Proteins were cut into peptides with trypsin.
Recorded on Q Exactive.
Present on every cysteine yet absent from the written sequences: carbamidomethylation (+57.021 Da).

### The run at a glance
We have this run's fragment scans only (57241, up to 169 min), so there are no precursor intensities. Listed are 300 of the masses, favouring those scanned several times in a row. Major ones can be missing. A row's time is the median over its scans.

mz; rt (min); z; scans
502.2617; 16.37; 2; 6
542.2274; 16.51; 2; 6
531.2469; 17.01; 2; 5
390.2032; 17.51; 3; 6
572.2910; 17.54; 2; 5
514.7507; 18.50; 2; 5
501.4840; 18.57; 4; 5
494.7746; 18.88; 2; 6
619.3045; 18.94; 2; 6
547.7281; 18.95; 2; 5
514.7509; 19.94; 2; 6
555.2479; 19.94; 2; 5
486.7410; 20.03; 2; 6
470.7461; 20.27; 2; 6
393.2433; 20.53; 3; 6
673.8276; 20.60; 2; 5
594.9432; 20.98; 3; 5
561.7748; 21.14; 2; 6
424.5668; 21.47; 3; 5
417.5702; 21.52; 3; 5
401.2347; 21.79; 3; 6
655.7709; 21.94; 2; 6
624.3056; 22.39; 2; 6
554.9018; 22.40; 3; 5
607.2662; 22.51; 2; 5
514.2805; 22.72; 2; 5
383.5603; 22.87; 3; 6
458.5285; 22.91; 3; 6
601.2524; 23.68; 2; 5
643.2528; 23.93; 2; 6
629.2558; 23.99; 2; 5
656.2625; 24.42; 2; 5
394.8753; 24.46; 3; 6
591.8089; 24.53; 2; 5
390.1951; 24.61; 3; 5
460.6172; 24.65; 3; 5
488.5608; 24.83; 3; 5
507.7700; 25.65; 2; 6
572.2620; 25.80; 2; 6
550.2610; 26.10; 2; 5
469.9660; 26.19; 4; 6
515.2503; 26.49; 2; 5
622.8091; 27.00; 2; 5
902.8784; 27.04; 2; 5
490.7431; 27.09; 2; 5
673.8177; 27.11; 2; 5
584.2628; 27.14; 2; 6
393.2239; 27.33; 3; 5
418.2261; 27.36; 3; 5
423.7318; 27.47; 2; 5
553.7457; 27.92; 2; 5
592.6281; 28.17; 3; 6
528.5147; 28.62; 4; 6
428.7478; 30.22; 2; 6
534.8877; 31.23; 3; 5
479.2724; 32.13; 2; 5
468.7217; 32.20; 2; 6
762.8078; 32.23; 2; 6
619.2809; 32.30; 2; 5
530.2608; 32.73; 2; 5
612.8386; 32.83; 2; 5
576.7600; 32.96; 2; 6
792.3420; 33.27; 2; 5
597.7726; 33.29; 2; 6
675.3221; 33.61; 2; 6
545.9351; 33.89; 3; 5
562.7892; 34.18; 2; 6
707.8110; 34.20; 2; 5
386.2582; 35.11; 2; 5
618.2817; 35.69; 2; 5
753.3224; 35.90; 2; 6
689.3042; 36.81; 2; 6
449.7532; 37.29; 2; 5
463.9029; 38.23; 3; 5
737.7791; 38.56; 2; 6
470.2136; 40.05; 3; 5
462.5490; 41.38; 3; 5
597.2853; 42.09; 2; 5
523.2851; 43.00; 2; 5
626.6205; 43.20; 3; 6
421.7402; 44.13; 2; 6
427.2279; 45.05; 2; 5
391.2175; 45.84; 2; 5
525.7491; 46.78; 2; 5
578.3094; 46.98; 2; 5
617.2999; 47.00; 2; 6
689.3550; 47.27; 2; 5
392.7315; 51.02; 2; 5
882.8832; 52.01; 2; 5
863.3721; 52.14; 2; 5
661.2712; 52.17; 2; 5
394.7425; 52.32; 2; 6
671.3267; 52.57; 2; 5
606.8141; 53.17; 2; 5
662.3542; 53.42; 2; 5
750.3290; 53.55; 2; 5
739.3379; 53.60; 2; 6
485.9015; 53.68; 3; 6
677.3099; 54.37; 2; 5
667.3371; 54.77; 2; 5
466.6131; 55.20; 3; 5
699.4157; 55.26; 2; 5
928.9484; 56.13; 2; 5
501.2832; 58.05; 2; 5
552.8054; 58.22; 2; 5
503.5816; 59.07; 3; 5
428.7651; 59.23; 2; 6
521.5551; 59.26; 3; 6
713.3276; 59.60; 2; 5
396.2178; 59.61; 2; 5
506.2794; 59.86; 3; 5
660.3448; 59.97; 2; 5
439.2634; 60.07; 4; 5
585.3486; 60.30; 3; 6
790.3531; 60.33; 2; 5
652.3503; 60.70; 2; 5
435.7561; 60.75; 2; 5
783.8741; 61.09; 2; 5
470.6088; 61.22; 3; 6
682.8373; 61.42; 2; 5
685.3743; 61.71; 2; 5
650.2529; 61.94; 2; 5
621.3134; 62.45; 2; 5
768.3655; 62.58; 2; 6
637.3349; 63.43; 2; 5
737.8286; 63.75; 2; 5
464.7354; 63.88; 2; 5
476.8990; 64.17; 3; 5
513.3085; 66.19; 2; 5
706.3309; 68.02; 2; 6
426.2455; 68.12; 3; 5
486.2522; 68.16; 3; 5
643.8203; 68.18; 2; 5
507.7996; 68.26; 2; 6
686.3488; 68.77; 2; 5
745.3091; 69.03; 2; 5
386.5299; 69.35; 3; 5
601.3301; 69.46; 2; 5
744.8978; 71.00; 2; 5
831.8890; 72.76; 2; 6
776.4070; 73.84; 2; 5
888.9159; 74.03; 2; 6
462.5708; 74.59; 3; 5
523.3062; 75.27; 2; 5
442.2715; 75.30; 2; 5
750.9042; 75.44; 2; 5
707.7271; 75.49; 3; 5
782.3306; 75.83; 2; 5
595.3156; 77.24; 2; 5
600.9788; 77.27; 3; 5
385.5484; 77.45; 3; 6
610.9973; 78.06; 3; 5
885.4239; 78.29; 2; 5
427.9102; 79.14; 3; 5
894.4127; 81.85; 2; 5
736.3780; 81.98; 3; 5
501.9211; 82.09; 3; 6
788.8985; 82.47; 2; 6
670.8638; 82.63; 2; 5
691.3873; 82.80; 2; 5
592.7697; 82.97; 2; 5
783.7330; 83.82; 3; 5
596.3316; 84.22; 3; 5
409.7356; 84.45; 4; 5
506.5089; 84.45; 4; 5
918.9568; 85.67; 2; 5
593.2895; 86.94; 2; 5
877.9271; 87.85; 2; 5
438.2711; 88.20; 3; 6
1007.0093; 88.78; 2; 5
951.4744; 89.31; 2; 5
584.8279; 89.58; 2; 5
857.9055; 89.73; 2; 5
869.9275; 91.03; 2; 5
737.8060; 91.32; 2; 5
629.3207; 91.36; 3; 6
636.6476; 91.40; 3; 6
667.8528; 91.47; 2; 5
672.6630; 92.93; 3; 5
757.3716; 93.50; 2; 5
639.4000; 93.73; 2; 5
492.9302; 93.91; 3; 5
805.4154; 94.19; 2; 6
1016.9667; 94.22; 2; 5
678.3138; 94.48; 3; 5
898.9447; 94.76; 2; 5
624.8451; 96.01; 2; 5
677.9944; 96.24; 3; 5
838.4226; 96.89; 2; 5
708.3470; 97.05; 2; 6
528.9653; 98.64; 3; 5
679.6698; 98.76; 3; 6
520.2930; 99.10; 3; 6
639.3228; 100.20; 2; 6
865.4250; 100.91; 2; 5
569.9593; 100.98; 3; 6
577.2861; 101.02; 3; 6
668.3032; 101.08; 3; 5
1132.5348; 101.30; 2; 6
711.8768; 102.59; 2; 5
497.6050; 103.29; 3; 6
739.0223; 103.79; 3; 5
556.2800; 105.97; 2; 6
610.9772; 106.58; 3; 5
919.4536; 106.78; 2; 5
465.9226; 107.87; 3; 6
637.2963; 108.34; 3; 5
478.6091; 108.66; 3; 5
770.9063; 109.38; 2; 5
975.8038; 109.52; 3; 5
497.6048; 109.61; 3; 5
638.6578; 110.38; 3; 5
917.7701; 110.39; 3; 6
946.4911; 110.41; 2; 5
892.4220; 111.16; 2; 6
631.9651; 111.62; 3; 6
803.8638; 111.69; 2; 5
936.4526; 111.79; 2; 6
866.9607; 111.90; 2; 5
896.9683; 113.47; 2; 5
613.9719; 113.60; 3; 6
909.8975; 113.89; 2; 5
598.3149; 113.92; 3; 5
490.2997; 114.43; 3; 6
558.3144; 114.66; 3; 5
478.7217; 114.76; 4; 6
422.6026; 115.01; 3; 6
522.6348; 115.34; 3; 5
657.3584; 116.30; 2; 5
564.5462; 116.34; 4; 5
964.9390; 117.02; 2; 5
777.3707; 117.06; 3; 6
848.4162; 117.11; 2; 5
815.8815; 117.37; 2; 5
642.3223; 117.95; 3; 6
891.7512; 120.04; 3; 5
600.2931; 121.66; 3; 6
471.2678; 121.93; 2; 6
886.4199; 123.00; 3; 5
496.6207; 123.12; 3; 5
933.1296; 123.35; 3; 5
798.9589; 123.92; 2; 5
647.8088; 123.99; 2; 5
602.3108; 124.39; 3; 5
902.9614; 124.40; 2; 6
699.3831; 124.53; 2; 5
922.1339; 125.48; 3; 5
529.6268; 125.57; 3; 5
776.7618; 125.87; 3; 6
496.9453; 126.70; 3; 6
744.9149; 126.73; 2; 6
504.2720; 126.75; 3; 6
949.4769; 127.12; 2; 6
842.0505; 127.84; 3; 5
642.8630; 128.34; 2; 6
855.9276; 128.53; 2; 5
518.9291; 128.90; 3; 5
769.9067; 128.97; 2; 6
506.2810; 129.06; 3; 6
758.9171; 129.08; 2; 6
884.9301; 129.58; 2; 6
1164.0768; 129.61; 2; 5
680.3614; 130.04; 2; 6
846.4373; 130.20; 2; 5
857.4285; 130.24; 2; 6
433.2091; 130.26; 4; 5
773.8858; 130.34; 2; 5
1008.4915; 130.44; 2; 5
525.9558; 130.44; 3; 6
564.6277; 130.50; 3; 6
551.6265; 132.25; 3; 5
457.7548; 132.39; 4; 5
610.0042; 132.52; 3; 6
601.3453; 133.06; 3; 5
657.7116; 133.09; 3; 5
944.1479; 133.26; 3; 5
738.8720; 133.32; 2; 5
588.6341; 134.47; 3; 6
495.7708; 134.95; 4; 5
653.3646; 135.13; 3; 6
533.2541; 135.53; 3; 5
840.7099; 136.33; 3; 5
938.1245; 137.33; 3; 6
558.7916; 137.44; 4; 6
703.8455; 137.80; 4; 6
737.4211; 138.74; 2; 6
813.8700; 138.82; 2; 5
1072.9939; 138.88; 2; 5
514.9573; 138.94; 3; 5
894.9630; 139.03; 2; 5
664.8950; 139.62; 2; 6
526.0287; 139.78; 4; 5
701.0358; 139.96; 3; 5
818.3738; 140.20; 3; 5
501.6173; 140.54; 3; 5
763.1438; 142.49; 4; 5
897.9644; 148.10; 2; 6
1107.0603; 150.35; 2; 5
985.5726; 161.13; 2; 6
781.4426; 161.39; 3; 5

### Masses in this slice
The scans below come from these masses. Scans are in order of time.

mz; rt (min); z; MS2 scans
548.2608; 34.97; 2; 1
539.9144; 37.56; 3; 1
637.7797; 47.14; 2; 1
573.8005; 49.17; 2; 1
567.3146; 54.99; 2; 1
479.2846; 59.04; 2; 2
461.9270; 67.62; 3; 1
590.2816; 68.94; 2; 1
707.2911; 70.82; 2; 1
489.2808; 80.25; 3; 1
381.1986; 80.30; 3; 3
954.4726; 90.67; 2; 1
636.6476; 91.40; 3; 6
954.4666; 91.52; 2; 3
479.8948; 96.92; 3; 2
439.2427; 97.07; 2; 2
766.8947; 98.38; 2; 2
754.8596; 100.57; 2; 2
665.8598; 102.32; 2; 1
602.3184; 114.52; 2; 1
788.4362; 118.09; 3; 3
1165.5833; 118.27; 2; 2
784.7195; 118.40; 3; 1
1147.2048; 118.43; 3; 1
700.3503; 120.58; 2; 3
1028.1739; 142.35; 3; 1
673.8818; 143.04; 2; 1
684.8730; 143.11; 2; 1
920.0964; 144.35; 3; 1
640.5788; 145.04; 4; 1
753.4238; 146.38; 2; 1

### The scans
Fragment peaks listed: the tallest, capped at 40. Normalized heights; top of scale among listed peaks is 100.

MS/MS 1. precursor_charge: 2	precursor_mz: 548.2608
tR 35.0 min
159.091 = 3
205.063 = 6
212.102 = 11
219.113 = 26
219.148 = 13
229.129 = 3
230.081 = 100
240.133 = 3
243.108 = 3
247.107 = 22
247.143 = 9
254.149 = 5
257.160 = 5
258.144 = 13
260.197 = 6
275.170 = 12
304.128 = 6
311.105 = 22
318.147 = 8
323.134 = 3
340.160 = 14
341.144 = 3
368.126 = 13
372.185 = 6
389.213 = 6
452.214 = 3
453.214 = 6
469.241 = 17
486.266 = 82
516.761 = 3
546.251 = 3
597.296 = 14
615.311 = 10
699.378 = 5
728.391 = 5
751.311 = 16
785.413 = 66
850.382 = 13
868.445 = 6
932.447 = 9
Peak labels: 205.06 is int M[Oxidation]G, 212.10 is int PN, 243.11 is int NQ, 247.11 is b(2)-CH4SO, 257.16 is y(2)-H2O, 258.14 is y(2)-NH3, 275.17 is y(2), 304.13 is b(3)-CH4SO, 311.11 is b(2), 318.15 is int M[Oxidation]GL, 323.13 is int EPN-H2O, 340.16 is int PNQ, 341.14 is int EPN, 368.13 is b(3), 372.19 is y(3)-NH3, 389.21 is y(3), 469.24 is y(4)-NH3, 486.27 is y(4), 546.25 is b(5)-CH4SO, 597.30 is y(5)-H2O, 615.31 is y(5), 728.39 is y(6), 785.41 is y(7), 868.45 is y(8)-CH4SO, 932.45 is y(8)
Sequence: YM[Oxidation]GLEPNQK
Probability correct: 0.99

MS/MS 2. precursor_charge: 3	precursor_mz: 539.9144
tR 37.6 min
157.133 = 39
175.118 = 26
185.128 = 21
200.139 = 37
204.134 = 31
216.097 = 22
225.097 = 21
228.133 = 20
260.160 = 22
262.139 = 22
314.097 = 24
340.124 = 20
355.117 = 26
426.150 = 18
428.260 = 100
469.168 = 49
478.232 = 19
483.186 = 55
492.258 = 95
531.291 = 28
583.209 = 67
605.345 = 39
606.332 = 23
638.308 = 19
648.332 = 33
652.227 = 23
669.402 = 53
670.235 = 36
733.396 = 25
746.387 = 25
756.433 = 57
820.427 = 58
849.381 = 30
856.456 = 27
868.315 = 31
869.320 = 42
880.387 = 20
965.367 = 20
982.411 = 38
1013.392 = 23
Peak labels: 175.12 is y(1), 216.10 is int SGA, 225.10 is b(2), 428.26 is y(4)-CH4SO, 492.26 is y(4), 583.21 is b(5), 605.35 is y(5), 652.23 is b(6)-H2O, 669.40 is y(7)-CH4SO, 670.24 is b(6), 733.40 is y(7), 756.43 is y(8)-CH4SO, 820.43 is y(8), 868.32 is b(8)-NH3, 1013.39 is b(10)
Sequence: HSNEDSQSGALGIM[Oxidation]R
Probability correct: 0.99

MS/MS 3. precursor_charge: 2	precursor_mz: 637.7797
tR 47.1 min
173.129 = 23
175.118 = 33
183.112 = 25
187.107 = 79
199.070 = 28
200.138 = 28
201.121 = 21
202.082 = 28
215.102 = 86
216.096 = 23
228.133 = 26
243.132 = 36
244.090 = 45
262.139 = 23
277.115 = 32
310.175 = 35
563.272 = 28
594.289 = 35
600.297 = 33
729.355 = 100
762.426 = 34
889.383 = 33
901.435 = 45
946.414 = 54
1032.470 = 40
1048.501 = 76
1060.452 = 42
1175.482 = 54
Peak labels: 187.11 is a(2), 215.10 is b(2), 310.18 is y(2), 729.36 is y(6), 889.38 is y(7), 946.41 is y(8), 1060.45 is y(10), 1175.48 is y(11)
Sequence: VDGGGCSGFQYK
Probability correct: 0.99

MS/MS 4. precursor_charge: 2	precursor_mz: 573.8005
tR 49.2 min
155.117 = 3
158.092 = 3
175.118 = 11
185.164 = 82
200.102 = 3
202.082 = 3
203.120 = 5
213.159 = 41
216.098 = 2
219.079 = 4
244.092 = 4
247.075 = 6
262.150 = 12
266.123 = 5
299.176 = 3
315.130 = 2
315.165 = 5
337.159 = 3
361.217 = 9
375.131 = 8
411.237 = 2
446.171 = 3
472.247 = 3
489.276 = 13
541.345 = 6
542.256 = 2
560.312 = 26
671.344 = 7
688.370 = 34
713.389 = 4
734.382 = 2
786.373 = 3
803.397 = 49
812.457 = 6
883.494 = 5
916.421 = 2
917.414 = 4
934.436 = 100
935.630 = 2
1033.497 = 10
Peak labels: 158.09 is y(1)-NH3, 175.12 is y(1), 185.16 is a(2), 200.10 is int QA, 213.16 is b(2), 216.10 is int DQ-CO, 219.08 is int MD-CO, 244.09 is int DQ, 247.08 is int MD, 262.15 is y(2), 315.13 is int DQA, 315.17 is int QVS, 361.22 is y(3), 375.13 is int MDQ, 446.17 is int MDQA, 472.25 is y(4)-NH3, 489.28 is y(4), 560.31 is y(5), 671.34 is y(6)-NH3, 688.37 is y(6), 786.37 is b(7), 803.40 is y(7), 916.42 is y(8)-H2O, 917.41 is y(8)-NH3, 934.44 is y(8), 1033.50 is y(9)
Sequence: LVMDQAQVSR
Probability correct: 0.99

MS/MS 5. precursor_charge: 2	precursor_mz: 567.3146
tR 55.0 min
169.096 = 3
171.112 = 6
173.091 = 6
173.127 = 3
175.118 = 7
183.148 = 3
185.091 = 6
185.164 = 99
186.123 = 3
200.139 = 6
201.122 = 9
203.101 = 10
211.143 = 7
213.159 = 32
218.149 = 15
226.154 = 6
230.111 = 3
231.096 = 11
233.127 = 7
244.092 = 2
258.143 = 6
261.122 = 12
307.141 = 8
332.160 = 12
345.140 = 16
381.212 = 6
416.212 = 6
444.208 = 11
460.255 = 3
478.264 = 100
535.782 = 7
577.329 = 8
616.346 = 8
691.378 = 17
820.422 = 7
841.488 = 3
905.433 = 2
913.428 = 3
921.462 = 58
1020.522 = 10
Peak labels: 185.16 is a(2), 200.14 is y(2)-H2O, 201.12 is y(2)-NH3, 203.10 is int TE-CO, 213.16 is b(2), 218.15 is y(2), 231.10 is int TE, 233.13 is int PY-CO, 244.09 is int EN, 261.12 is int PY, 332.16 is int PYA, 345.14 is int TEN, 381.21 is y(3), 444.21 is int VTEN, 460.26 is y(4)-H2O, 478.26 is y(4), 577.33 is y(5), 691.38 is y(6), 820.42 is y(7), 921.46 is y(8), 1020.52 is y(9)
Sequence: IVTENVPYAK
Probability correct: 0.99

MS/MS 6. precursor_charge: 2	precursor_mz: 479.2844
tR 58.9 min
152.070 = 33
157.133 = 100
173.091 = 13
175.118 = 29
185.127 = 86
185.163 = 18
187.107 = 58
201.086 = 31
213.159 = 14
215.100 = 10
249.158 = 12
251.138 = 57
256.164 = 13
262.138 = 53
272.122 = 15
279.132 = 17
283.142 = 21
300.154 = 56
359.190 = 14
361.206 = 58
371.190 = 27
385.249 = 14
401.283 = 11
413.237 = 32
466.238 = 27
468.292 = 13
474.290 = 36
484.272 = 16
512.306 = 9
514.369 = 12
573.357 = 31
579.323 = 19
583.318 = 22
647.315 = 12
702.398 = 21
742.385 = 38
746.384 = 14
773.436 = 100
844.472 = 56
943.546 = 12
Peak labels: 157.13 is a(2), 173.09 is int AE-CO, 185.13 is b(2), 185.16 is int VI-CO, 187.11 is int VD-CO, 201.09 is int AE, 213.16 is int VI, 215.10 is int VD, 256.16 is b(3), 262.14 is y(2), 272.12 is int AAE, 300.15 is int AEV, 361.21 is y(3), 371.19 is int AAEV, 413.24 is int AEVI, 474.29 is y(4), 484.27 is b(5), 573.36 is y(5), 702.40 is y(6), 773.44 is y(7), 844.47 is y(8)
Sequence: LAAEVIVDK
Probability correct: 0.99

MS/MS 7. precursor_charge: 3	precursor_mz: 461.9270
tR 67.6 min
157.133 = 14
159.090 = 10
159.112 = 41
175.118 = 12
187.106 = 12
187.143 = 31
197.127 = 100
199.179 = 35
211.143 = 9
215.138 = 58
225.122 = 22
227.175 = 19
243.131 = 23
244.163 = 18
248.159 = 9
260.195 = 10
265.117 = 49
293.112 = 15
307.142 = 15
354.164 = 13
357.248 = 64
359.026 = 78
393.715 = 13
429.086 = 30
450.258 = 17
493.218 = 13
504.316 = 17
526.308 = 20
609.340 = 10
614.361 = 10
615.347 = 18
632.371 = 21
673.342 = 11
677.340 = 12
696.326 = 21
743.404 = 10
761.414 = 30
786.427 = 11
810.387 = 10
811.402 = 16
Peak labels: 215.14 is a(2), 225.12 is b(2)-H2O, 243.13 is b(2), 354.16 is b(3)-H2O, 393.72 is y(6)++, 450.26 is y(7)++, 526.31 is y(4), 609.34 is y(5)-CH4SO, 673.34 is y(5), 786.43 is y(6)
Sequence: ELELLLM[Oxidation]HNKK
Probability correct: 0.99

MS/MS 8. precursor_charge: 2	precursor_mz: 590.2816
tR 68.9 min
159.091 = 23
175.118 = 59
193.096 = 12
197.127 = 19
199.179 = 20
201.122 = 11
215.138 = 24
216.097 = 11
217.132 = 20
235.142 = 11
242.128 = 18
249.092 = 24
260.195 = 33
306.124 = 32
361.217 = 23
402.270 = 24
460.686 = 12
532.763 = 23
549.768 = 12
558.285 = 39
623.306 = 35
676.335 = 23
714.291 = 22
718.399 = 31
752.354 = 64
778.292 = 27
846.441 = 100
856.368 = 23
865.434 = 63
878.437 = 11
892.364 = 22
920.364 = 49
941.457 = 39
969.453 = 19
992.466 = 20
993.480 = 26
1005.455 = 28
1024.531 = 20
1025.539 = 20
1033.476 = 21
Peak labels: none made
Sequence: unknown

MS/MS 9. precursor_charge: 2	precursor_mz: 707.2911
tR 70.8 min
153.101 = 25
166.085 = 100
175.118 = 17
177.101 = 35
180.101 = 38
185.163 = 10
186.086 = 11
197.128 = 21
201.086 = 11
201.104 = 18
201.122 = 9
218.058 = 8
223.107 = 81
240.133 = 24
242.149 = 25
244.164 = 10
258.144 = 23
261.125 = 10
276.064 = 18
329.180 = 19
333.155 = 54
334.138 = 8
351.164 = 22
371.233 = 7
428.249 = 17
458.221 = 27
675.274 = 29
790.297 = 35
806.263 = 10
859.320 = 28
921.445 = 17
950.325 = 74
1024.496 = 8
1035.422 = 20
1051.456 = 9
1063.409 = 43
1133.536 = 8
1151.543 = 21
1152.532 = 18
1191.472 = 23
Peak labels: 166.09 is y(1), 186.09 is int QG, 201.09 is int EA, 218.06 is int GC, 223.11 is y(2), 240.13 is b(2)-H2O, 242.15 is int LQ, 258.14 is b(2), 276.06 is int CD, 329.18 is b(3), 333.16 is y(3)-H2O, 334.14 is y(3)-NH3, 351.16 is y(3), 458.22 is b(4), 675.27 is b(6), 790.30 is b(7), 950.33 is b(8), 1035.42 is a(9), 1063.41 is b(9), 1191.47 is b(10)
Sequence: KEAEGCDCLQGF
Probability correct: 0.99

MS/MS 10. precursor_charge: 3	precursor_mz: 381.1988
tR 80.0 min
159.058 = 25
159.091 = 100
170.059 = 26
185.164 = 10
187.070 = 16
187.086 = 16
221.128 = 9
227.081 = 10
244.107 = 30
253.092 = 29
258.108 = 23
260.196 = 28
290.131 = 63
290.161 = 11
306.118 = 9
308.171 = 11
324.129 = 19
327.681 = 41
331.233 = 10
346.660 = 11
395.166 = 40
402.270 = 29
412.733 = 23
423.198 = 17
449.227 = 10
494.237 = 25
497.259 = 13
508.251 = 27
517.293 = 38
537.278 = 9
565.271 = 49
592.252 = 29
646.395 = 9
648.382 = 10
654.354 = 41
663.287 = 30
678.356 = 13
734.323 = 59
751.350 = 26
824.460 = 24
Peak labels: 159.09 is immonium W, 187.07 is int DA, 244.11 is int WG, 253.09 is int HD, 258.11 is int DAA, 260.20 is y(2), 290.13 is a(2), 308.17 is int GLH, 324.13 is int HDA, 327.68 is y(6)++, 331.23 is y(3), 395.17 is int HDAA, 402.27 is y(4), 412.73 is y(8)++, 423.20 is int GLHD, 497.26 is y(9)-NH3++, 517.29 is y(5), 654.35 is y(6), 824.46 is y(8)
Sequence: MWGLHDAAIK
Probability correct: 0.99

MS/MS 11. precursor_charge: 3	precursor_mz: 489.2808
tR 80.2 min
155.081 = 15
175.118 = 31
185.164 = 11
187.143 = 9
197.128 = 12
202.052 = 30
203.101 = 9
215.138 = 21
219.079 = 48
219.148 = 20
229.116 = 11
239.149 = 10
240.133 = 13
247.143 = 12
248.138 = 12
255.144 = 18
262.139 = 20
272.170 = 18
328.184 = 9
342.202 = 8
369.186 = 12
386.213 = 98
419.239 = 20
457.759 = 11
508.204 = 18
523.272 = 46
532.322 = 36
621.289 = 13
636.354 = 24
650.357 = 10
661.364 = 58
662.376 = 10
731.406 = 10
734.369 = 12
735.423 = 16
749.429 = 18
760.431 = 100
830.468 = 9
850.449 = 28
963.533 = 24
Peak labels: 175.12 is y(1), 239.15 is b(2)-H2O, 240.13 is b(2)-NH3, 262.14 is y(4)++, 328.18 is int VID, 369.19 is y(3)-NH3, 386.21 is y(3), 523.27 is y(4), 636.35 is y(5), 731.41 is b(6), 735.42 is y(6), 830.47 is b(7), 850.45 is y(7), 963.53 is y(8)
Sequence: KQFVIDVLHPNR
Probability correct: 0.98

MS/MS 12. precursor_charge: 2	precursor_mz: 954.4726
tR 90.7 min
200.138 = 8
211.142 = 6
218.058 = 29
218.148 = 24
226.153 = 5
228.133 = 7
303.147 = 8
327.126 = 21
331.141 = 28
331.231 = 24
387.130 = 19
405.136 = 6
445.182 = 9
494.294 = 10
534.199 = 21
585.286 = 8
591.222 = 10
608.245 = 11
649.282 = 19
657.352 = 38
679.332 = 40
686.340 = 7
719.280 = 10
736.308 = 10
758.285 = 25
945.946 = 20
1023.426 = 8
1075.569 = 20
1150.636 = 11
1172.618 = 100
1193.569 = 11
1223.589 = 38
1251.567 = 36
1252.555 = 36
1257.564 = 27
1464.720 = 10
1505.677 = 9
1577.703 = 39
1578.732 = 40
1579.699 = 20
Peak labels: 200.14 is y(2)-H2O, 218.06 is b(2), 218.15 is y(2), 228.13 is int IN, 303.15 is a(3), 327.13 is int PGGD, 331.14 is b(3), 331.23 is y(3), 445.18 is b(4), 591.22 is b(5)-NH3, 608.25 is b(5), 657.35 is y(7), 719.28 is b(6)-NH3, 736.31 is b(6), 945.95 is precursor-NH3++, 1172.62 is y(12), 1251.57 is b(11), 1577.70 is b(15)
Sequence: CGINYQAPTFVPGGDLAK
Probability correct: 0.85

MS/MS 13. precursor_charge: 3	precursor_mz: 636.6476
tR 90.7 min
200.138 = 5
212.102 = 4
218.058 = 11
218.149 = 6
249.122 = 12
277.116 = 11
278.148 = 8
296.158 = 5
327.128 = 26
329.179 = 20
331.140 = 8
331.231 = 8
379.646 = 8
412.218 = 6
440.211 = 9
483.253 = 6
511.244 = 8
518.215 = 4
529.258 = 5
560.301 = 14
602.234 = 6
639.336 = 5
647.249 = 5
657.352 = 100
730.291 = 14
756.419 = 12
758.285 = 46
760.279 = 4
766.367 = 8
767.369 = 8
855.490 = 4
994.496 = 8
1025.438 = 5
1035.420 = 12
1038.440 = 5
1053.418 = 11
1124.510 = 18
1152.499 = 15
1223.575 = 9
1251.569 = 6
The same neutral mass as scan 12, at another charge and at about the same time. Recurring here: that scan's b(2), b(3), b(11), y(2), y(3) and y(7).
Peak labels: 200.14 is y(2)-H2O, 212.10 is int PGG, 218.06 is b(2), 218.15 is y(2), 249.12 is int TF, 327.13 is int PGGD, 329.18 is y(7)++, 331.14 is b(3), 331.23 is y(3), 440.21 is int PGGDL, 511.24 is int PGGDLA, 560.30 is y(6), 639.34 is y(7)-H2O, 657.35 is y(7), 756.42 is y(8), 1124.51 is a(10), 1152.50 is b(10), 1223.58 is a(11), 1251.57 is b(11)
Sequence: CGINYQAPTFVPGGDLAK
Probability correct: 0.90

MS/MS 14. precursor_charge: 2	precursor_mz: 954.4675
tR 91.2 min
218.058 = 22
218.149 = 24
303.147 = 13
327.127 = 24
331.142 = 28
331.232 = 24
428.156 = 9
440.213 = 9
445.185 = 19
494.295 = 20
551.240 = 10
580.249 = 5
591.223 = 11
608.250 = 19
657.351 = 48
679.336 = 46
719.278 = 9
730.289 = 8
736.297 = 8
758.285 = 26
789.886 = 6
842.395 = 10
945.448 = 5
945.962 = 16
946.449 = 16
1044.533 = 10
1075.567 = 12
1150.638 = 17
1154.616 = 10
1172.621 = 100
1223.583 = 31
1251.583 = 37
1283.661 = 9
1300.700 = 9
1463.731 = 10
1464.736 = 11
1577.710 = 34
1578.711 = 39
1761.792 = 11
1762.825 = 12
The same neutral mass as scan 13, in a different charge state. The peaks in common include that scan's b(2), b(3), b(11), y(2), y(3) and y(7).
Peak labels: 218.06 is b(2), 218.15 is y(2), 303.15 is a(3), 327.13 is int PGGD, 331.14 is b(3), 331.23 is y(3), 428.16 is b(4)-NH3, 440.21 is int PGGDL, 445.19 is b(4), 580.25 is a(5), 591.22 is b(5)-NH3, 608.25 is b(5), 657.35 is y(7), 719.28 is b(6)-NH3, 736.30 is b(6), 945.45 is precursor-H2O++, 945.96 is precursor-NH3++, 1154.62 is y(12)-H2O, 1172.62 is y(12), 1223.58 is a(11), 1251.58 is b(11), 1283.66 is y(13)-NH3, 1300.70 is y(13), 1463.73 is y(14), 1464.74 is y(14) iso1, 1577.71 is b(15), 1578.71 is b(15) iso1, 1761.79 is b(17)
Sequence: CGINYQAPTFVPGGDLAK
Probability correct: 0.90
Also possible: CGINYQPATFVPGGDLAK - 0.05
The order of two neighbouring residues is in doubt.

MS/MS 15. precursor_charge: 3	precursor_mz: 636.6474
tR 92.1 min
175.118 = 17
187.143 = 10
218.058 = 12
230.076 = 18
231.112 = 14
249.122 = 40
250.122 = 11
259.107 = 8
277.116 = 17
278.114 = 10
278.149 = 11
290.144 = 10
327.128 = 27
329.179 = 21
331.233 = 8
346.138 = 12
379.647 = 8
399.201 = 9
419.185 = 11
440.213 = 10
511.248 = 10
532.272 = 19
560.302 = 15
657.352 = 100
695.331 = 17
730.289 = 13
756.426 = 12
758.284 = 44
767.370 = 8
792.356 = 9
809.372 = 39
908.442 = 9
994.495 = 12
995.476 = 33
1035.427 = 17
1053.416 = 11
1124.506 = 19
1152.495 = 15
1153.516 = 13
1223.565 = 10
The same neutral mass as scan 14, in a different charge state. Recurring here: scan 14's b(2), y(3) and y(7).
Peak labels: 218.06 is b(2), 230.08 is int GGD, 327.13 is int PGGD, 329.18 is y(7)++, 331.23 is y(3), 440.21 is int PGGDL, 511.25 is int PGGDLA, 560.30 is y(6), 657.35 is y(7), 756.43 is y(8), 1124.51 is a(10), 1152.50 is b(10)
Sequence: CGINYQAPTFVPGGDLAK
Probability correct: 0.90

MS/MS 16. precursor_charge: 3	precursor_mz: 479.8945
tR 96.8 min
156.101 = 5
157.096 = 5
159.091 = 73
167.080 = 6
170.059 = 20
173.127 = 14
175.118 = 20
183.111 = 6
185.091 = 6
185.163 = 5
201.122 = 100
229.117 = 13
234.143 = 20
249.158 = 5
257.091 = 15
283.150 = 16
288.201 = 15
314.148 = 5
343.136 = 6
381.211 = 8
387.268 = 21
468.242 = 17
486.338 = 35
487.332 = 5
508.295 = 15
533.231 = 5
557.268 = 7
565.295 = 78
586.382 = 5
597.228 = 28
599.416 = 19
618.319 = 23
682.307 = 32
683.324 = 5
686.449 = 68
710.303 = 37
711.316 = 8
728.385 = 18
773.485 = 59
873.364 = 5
Peak labels: 234.14 is y(2), 283.15 is y(5)++, 381.21 is y(3), 468.24 is y(4), 533.23 is b(5)-CH4SO, 565.30 is y(5), 597.23 is b(5), 710.30 is b(6), 873.36 is b(7)
Sequence: DLM[Oxidation]AQLYPSFSK + a sodium ion in place of a proton (+21.982 Da) (site open)
Probability correct: 0.90

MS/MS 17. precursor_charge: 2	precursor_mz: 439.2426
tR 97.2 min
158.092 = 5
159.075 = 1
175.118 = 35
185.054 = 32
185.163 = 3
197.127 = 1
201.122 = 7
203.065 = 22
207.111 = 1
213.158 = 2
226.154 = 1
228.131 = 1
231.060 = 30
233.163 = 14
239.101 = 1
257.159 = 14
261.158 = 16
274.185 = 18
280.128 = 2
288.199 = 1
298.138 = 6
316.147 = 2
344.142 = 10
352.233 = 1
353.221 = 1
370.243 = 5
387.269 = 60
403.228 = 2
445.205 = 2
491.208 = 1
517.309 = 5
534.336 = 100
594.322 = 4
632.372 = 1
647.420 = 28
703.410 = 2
Peak labels: 158.09 is y(1)-NH3, 175.12 is y(1), 185.16 is int LV-CO, 203.07 is a(2), 213.16 is int LV, 231.06 is b(2), 233.16 is int LF-CO, 257.16 is y(2)-NH3, 261.16 is int LF, 274.19 is y(2), 316.15 is a(3), 344.14 is b(3), 370.24 is y(3)-NH3, 387.27 is y(3), 491.21 is b(4), 517.31 is y(4)-NH3, 534.34 is y(4), 647.42 is y(5)
Sequence: DDLFLVR
Probability correct: 0.95

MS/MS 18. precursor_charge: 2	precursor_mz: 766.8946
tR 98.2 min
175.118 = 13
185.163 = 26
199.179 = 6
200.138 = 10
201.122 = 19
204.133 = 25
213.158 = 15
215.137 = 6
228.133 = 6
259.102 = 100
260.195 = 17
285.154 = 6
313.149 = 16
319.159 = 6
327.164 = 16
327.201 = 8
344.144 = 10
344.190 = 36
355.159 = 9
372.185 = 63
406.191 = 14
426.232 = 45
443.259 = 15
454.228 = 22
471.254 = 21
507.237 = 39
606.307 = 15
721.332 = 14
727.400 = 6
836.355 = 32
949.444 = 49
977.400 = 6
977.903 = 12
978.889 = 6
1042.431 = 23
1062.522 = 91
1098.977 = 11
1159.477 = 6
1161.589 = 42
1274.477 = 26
Peak labels: 204.13 is y(2), 319.16 is y(3), 344.14 is int DEV, 406.19 is y(4), 721.33 is y(7), 836.36 is y(8), 949.44 is y(9), 1062.52 is y(10), 1161.59 is y(11)
Sequence: AGELVIIDEVSSDGK at M+1
Probability correct: 0.99

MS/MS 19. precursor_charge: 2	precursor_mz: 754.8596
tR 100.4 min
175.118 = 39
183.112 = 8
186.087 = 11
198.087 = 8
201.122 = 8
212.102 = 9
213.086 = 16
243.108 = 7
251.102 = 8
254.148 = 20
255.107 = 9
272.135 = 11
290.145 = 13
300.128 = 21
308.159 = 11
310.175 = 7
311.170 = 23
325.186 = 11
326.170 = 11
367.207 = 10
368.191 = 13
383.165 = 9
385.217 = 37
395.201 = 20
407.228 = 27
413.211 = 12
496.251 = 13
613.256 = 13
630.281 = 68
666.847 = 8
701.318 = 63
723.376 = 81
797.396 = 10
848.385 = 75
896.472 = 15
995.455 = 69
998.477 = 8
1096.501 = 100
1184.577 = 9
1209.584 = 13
Peak labels: 175.12 is y(1), 186.09 is b(3), 212.10 is int PN, 243.11 is b(4), 272.14 is y(2)-H2O, 290.15 is y(2), 300.13 is b(5), 385.22 is a(6), 395.20 is b(6)-H2O, 413.21 is b(6), 496.25 is b(7)-H2O, 613.26 is y(5)-NH3, 630.28 is y(5), 701.32 is y(6), 848.39 is y(7), 995.46 is y(8), 1096.50 is y(9), 1209.58 is y(10)
Sequence: GGAGGLTFFAPNEDR
Probability correct: 0.99

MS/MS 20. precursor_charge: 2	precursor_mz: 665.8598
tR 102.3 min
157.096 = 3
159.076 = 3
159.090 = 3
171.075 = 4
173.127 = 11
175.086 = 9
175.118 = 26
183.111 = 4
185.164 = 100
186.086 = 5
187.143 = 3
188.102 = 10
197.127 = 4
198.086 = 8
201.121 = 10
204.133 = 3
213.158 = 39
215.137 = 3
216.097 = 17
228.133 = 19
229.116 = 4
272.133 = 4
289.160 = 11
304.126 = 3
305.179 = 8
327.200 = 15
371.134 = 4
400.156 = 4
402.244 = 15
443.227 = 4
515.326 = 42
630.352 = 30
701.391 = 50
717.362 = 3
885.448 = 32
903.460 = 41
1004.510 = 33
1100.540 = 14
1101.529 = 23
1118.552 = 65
Peak labels: 159.09 is immonium W, 175.12 is y(1), 185.16 is a(2), 188.10 is int NT-CO, 198.09 is int NT-H2O, 201.12 is int DI-CO, 213.16 is b(2), 216.10 is int NT, 228.13 is int LN, 229.12 is int DI, 272.13 is y(2)-NH3, 289.16 is y(2), 304.13 is int TW[Oxidation], 327.20 is b(3), 402.24 is y(3), 443.23 is y(7)-H2O++, 515.33 is y(4), 630.35 is y(5), 701.39 is y(6), 885.45 is y(7)-H2O, 903.46 is y(7), 1004.51 is y(8), 1100.54 is y(9)-H2O, 1101.53 is y(9)-NH3, 1118.55 is y(9)
Sequence: VLNTW[Oxidation]ADIINR
Probability correct: 0.30
Also possible: VINTW[Oxidation]ADIINR - 0.30; VINTW[Oxidation]ADILNR - 0.30
The I/L forms fit the peaks equally well.

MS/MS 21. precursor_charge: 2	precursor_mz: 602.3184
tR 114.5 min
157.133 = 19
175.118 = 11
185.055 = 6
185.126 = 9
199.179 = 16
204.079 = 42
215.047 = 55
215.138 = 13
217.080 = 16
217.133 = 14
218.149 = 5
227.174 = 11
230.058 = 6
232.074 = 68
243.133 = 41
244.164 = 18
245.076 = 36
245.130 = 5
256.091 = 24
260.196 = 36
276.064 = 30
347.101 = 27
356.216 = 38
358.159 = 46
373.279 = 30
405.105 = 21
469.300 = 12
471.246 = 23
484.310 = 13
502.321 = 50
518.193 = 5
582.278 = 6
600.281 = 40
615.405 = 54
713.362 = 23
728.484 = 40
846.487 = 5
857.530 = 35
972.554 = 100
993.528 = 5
Peak labels: 199.18 is int LI-CO, 204.08 is a(2), 215.14 is int EL-CO, 217.08 is int DE-CO, 227.17 is int LI, 232.07 is b(2), 243.13 is int EL, 245.08 is int DE, 260.20 is y(2), 276.06 is int CD, 347.10 is b(3), 356.22 is int ELI, 358.16 is int DEL, 373.28 is y(3), 405.11 is int CDE, 469.30 is int LIEL, 471.25 is int DELI, 484.31 is y(4)-H2O, 502.32 is y(4), 518.19 is int CDEL, 615.41 is y(5), 728.48 is y(6), 857.53 is y(7), 972.55 is y(8)
Sequence: ACDELIELIK
Probability correct: 0.99

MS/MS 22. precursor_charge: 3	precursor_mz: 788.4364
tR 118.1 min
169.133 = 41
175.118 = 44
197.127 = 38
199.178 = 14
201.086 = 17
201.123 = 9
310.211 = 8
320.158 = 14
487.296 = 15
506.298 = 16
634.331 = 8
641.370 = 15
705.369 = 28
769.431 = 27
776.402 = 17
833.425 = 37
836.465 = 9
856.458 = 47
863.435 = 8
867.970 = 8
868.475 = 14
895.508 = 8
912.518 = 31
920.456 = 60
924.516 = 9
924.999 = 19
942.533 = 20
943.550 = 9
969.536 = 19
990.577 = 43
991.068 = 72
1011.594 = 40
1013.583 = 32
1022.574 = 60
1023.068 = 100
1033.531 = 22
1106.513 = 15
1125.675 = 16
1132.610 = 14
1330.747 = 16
Peak labels: 175.12 is y(1), 310.21 is int PVL, 320.16 is b(3), 487.30 is y(4), 634.33 is y(5), 641.37 is y(6)-CH4SO, 705.37 is y(6), 769.43 is y(8)-CH4SO, 776.40 is y(7), 833.43 is y(8), 856.46 is y(9)-CH4SO, 867.97 is y(16)++, 868.48 is y(16)++ iso1, 920.46 is y(9), 924.52 is y(17)++, 1022.57 is y(19)++, 1023.07 is y(19)++ iso1, 1033.53 is y(10), 1132.61 is y(11), 1330.75 is b(12)
Sequence: VGYPVLVRPSYVLSGAAM[Oxidation]NVVR
Probability correct: 0.99

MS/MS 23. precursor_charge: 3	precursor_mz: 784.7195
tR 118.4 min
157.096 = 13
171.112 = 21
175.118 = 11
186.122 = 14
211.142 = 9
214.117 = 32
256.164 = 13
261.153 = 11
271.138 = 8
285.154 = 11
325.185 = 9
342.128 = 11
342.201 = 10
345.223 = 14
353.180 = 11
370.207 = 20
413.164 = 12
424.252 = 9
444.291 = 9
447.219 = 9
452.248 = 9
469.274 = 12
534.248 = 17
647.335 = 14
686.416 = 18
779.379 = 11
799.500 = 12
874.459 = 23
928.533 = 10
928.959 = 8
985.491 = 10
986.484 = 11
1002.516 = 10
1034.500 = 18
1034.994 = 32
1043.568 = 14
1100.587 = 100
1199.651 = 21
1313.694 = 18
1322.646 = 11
Peak labels: 171.11 is b(2), 186.12 is y(2)-H2O, 261.15 is y(3), 285.15 is b(3), 325.19 is int INP, 370.21 is int AAVQ, 447.22 is y(5), 534.25 is y(6), 647.34 is y(7), 874.46 is y(10), 985.49 is y(11)-NH3, 1002.52 is y(11), 1034.50 is y(22)++, 1034.99 is y(22)++ iso1
Sequence: GINPDEAVAYGAAVQGGILSGEGGK + a sodium ion in place of a proton (+21.982 Da) (site open)
Probability correct: 0.40

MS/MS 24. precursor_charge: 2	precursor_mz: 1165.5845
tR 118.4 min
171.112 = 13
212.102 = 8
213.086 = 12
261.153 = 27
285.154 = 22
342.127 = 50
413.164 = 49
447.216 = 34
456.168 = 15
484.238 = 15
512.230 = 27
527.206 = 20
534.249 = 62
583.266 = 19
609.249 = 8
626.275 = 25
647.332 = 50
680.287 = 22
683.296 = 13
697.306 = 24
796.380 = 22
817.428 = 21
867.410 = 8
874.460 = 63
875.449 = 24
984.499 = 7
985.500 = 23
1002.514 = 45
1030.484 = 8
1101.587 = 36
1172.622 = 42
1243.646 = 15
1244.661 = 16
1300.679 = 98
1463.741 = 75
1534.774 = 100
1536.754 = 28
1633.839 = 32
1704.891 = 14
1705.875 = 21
Peak labels: 171.11 is b(2), 212.10 is int NP, 213.09 is int PD, 261.15 is y(3), 285.15 is b(3), 342.13 is int PDE, 413.16 is int PDEA, 447.22 is y(5), 456.17 is int NPDE, 512.23 is int PDEAV, 534.25 is y(6), 583.27 is int PDEAVA, 609.25 is b(6)-NH3, 626.28 is b(6), 647.33 is y(7), 680.29 is b(7)-NH3, 697.31 is b(7), 796.38 is b(8), 817.43 is y(9), 867.41 is b(9), 874.46 is y(10), 984.50 is y(11)-H2O, 985.50 is y(11)-NH3, 1002.51 is y(11), 1030.48 is b(10), 1101.59 is y(12), 1172.62 is y(13), 1243.65 is y(14), 1300.68 is y(15), 1463.74 is y(16), 1534.77 is y(17), 1633.84 is y(18), 1704.89 is y(19)
Sequence: GINPDEAVAYGAAVQGGILSGEGGK
Probability correct: 0.99

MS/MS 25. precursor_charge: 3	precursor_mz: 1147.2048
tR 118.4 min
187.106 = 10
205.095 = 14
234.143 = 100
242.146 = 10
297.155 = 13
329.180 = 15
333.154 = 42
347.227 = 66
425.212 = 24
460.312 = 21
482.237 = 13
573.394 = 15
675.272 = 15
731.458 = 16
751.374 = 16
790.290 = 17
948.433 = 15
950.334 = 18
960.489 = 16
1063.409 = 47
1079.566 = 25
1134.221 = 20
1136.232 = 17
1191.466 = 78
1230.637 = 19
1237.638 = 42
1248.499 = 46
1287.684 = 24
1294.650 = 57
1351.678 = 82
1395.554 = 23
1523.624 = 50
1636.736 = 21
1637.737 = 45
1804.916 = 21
Peak labels: 205.10 is int GF, 234.14 is y(2), 242.15 is int LQ, 329.18 is b(3), 333.15 is int QGF, 347.23 is y(3), 460.31 is y(4), 573.39 is y(5), 731.46 is y(7), 1079.57 is y(11), 1237.64 is y(13), 1287.68 is y(15)-CH4SO, 1294.65 is y(14), 1351.68 is y(15), 1637.74 is b(32)-H2O++
Sequence: KEAENCDALQGFQVCHSLGGGTGSGM[Oxidation]GTLLISK at M+1
Probability correct: 0.90

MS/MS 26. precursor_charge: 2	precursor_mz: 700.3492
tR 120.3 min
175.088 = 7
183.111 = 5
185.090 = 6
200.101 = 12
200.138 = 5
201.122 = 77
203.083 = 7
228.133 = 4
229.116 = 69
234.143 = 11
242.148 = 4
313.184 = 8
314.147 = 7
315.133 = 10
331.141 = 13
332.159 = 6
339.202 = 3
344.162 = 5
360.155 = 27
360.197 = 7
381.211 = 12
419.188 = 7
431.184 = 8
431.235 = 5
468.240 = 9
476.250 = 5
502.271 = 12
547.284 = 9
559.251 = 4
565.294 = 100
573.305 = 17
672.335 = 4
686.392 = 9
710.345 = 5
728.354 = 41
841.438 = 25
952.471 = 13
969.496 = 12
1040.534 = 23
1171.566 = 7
Compared with scan 16, this peptide measures about 37.98 Da lighter. The peaks in common include scan 16's y(2), y(3), y(4) and y(5). Moved by the same mass: that scan's b(5) to 559.25, b(6) to 672.34.
Peak labels: 175.09 is int MA-CO, 185.09 is int PS, 200.10 is int AQ, 201.12 is a(2), 203.08 is int MA, 229.12 is b(2), 234.14 is y(2), 242.15 is int QL, 313.18 is int AQL, 331.14 is int MAQ, 332.16 is a(3), 360.16 is b(3), 381.21 is y(3), 419.19 is int PSFS, 468.24 is y(4), 476.25 is y(8)-H2O++, 547.28 is y(5)-H2O, 559.25 is b(5), 565.29 is y(5), 672.34 is b(6), 710.35 is y(6)-H2O, 728.35 is y(6), 841.44 is y(7), 952.47 is y(8)-NH3, 969.50 is y(8), 1040.53 is y(9), 1171.57 is y(10)
Sequence: DLMAQLYPSFSK
Probability correct: 0.99

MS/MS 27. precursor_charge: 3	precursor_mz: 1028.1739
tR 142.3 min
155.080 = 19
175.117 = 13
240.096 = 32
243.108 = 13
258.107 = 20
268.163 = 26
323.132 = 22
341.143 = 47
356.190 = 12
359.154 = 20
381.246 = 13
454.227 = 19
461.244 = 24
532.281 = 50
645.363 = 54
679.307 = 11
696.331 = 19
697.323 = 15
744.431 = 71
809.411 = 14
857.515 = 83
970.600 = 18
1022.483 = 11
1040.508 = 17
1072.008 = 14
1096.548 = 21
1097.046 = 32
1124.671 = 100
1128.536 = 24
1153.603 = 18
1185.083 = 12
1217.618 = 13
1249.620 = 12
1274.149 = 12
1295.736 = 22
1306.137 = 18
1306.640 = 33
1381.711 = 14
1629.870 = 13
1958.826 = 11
Peak labels: 155.08 is int PG, 175.12 is y(1), 240.10 is b(2)-H2O, 243.11 is int NQ, 258.11 is b(2), 268.16 is int PGI, 341.14 is b(3)-H2O, 356.19 is int LNQ, 359.15 is b(3), 381.25 is int PGII, 454.23 is b(4)-H2O, 461.24 is y(4), 532.28 is y(5), 645.36 is y(6), 696.33 is b(6)-H2O, 744.43 is y(7), 809.41 is b(7)-H2O, 857.52 is y(8), 970.60 is y(9), 1072.01 is y(20)++, 1096.55 is y(21)-CH4SO++, 1097.05 is y(21)-CH4SO++ iso1, 1124.67 is y(11), 1128.54 is y(21)++, 1185.08 is y(22)++, 1295.74 is y(13), 1306.14 is y(24)++, 1306.64 is y(24)++ iso1, 1958.83 is b(17)
Sequence: EQTLNQILTEM[Oxidation]DGFEGNPGIIVIAATNR and a sodium ion in place of a proton (+21.982 Da), position not fixed by the fragments
Probability correct: 0.90

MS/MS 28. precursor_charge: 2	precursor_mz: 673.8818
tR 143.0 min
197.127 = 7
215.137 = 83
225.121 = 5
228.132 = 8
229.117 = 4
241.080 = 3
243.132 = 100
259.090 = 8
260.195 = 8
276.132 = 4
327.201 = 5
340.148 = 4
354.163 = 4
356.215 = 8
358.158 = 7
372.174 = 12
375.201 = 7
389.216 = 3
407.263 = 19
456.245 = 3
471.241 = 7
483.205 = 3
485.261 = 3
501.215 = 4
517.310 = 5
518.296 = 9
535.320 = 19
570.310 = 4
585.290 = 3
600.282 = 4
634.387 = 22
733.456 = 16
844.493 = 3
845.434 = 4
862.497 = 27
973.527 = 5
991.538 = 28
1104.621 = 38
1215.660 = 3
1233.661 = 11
Peak labels: 215.14 is a(2), 225.12 is b(2)-H2O, 228.13 is int VQ, 229.12 is int EV, 241.08 is int EE-H2O, 243.13 is b(2), 259.09 is int EE, 260.20 is y(2), 276.13 is int QF, 327.20 is int VVQ, 340.15 is int EEV-H2O, 354.16 is int ELE-H2O, 356.22 is b(3), 358.16 is int EEV, 372.17 is int ELE, 375.20 is int VQF, 389.22 is int QFL, 407.26 is y(3), 456.25 is int EVVQ, 471.24 is int LEEV, 485.26 is b(4), 501.22 is int ELEE, 517.31 is y(4)-H2O, 518.30 is y(4)-NH3, 535.32 is y(4), 634.39 is y(5), 733.46 is y(6), 844.49 is y(7)-H2O, 862.50 is y(7), 973.53 is y(8)-H2O, 991.54 is y(8), 1104.62 is y(9), 1215.66 is y(10)-H2O, 1233.66 is y(10)
Sequence: IELEEVVQFLK
Probability correct: 0.99

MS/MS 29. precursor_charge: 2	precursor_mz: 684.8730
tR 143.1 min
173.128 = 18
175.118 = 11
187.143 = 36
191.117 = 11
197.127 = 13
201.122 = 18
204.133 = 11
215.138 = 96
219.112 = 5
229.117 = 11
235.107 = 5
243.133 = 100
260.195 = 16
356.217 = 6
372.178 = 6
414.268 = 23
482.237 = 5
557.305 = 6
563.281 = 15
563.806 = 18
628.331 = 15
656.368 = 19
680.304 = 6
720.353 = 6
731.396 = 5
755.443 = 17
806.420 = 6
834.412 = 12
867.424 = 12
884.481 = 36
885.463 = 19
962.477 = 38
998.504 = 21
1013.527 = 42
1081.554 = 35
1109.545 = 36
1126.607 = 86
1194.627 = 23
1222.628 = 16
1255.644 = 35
Peak labels: none made
Sequence: unknown

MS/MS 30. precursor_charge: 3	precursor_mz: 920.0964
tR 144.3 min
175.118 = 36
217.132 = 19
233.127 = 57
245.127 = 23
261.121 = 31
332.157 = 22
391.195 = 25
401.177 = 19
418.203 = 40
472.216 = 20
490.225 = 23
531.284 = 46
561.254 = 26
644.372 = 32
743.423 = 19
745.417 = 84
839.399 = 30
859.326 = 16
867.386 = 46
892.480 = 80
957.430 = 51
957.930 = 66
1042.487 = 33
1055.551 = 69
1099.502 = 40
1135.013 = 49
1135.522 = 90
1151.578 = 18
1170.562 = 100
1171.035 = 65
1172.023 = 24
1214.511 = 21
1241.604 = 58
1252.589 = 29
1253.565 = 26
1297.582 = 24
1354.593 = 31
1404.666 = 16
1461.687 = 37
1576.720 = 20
Peak labels: 175.12 is y(1), 217.13 is int PF-CO, 233.13 is int PY-CO, 245.13 is int PF, 261.12 is int PY, 332.16 is int PYA, 401.18 is b(4)-H2O, 418.20 is y(3), 472.22 is b(5)-H2O, 490.23 is b(5), 531.28 is y(4), 644.37 is y(5), 745.42 is y(6), 892.48 is y(7), 957.43 is y(16)++, 957.93 is y(16)++ iso1, 1042.49 is y(18)++, 1055.55 is y(8), 1099.50 is y(19)++, 1135.01 is y(20)++, 1135.52 is y(20)++ iso1, 1170.56 is y(9), 1241.60 is y(10), 1297.58 is b(13), 1354.59 is b(14), 1404.67 is y(11), 1461.69 is y(12)
Sequence: TGPYAANGIPFADGYADYFTLLNER + a sodium ion in place of a proton (+21.982 Da) (site open)
Probability correct: 0.90

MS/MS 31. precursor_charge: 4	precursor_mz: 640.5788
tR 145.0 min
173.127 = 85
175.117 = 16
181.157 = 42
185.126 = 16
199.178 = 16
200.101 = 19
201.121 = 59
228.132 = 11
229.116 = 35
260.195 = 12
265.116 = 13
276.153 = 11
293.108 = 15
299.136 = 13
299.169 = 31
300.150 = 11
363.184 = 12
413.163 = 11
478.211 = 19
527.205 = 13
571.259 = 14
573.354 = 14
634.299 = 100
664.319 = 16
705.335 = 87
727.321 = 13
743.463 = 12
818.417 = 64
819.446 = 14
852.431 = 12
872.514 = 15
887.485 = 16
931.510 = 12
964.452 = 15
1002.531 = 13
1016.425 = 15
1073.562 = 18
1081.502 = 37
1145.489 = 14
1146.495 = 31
Peak labels: 173.13 is a(2), 185.13 is int AI, 200.10 is int QA, 201.12 is b(2), 228.13 is int IN, 276.15 is y(2), 299.17 is int AVQ, 300.15 is int EAV, 363.18 is y(3), 413.16 is int PDEA, 478.21 is y(4), 634.30 is y(6), 705.34 is y(7), 727.32 is b(7), 818.42 is y(8), 931.51 is y(9), 1002.53 is y(10)
Sequence: SINPDEAVAYGAAVQAAILAGVDSEK
Probability correct: 0.90

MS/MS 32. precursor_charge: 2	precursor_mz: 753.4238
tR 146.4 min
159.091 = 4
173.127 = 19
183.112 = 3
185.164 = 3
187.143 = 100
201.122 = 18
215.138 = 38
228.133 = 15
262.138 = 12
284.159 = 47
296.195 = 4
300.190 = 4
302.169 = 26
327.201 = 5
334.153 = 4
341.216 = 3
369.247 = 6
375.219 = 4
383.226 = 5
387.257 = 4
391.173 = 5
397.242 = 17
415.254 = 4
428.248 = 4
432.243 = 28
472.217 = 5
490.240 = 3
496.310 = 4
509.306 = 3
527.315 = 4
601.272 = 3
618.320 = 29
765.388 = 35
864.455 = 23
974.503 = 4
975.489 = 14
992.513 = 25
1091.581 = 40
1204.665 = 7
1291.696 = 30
Peak labels: 159.09 is immonium W, 173.13 is int LS-CO, 183.11 is int LS-H2O, 187.14 is a(2), 201.12 is int LS, 215.14 is b(2), 228.13 is int VQ, 262.14 is y(2), 284.16 is b(3)-H2O, 300.19 is int SIV, 302.17 is b(3), 327.20 is int VQV, 334.15 is int FW, 341.22 is int IVQ, 375.22 is y(3), 387.26 is a(4), 391.17 is int FWG, 397.24 is b(4)-H2O, 415.25 is b(4), 428.25 is int SIVQ, 432.24 is y(4), 472.22 is int WGLD, 490.24 is int VFWG, 496.31 is b(5)-H2O, 618.32 is y(5), 765.39 is y(6), 864.46 is y(7), 974.50 is y(8)-H2O, 975.49 is y(8)-NH3, 992.51 is y(8), 1091.58 is y(9), 1204.67 is y(10), 1291.70 is y(11)
Sequence: TLSIVQVFWGLDK
Probability correct: 0.99

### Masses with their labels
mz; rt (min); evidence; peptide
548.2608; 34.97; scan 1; YM[Oxidation]GLEPNQK
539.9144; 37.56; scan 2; HSNEDSQSGALGIM[Oxidation]R
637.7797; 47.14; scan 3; VDGGGCSGFQYK
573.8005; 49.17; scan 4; LVMDQAQVSR
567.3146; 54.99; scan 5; IVTENVPYAK
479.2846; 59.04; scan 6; LAAEVIVDK
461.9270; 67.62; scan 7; ELELLLM[Oxidation]HNKK
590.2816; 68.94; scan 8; unknown
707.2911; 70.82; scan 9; KEAEGCDCLQGF
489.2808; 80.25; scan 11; KQFVIDVLHPNR
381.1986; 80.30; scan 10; MWGLHDAAIK
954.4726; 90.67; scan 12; CGINYQAPTFVPGGDLAK
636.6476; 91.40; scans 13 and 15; CGINYQAPTFVPGGDLAK
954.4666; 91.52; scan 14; CGINYQAPTFVPGGDLAK
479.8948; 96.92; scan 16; DLM[Oxidation]AQLYPSFSK plus a sodium ion in place of a proton (+21.982 Da), site not determined
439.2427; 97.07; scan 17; DDLFLVR
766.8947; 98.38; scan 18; AGELVIIDEVSSDGK at M+1
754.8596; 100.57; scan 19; GGAGGLTFFAPNEDR
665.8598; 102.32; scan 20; VLNTW[Oxidation]ADIINR (I or L uncertain)
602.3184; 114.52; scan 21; ACDELIELIK
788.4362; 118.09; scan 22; VGYPVLVRPSYVLSGAAM[Oxidation]NVVR
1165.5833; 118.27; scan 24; GINPDEAVAYGAAVQGGILSGEGGK
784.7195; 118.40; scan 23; GINPDEAVAYGAAVQGGILSGEGGK, carrying a sodium ion in place of a proton (+21.982 Da) at an undetermined site (only a guess)
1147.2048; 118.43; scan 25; KEAENCDALQGFQVCHSLGGGTGSGM[Oxidation]GTLLISK at M+1
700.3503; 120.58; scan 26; DLMAQLYPSFSK
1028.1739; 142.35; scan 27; EQTLNQILTEM[Oxidation]DGFEGNPGIIVIAATNR, carrying a sodium ion in place of a proton (+21.982 Da) at an undetermined site
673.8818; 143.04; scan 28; IELEEVVQFLK
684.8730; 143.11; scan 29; unknown
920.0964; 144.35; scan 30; TGPYAANGIPFADGYADYFTLLNER + a sodium ion in place of a proton (+21.982 Da) (site open)
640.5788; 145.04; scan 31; SINPDEAVAYGAAVQAAILAGVDSEK
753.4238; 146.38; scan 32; TLSIVQVFWGLDK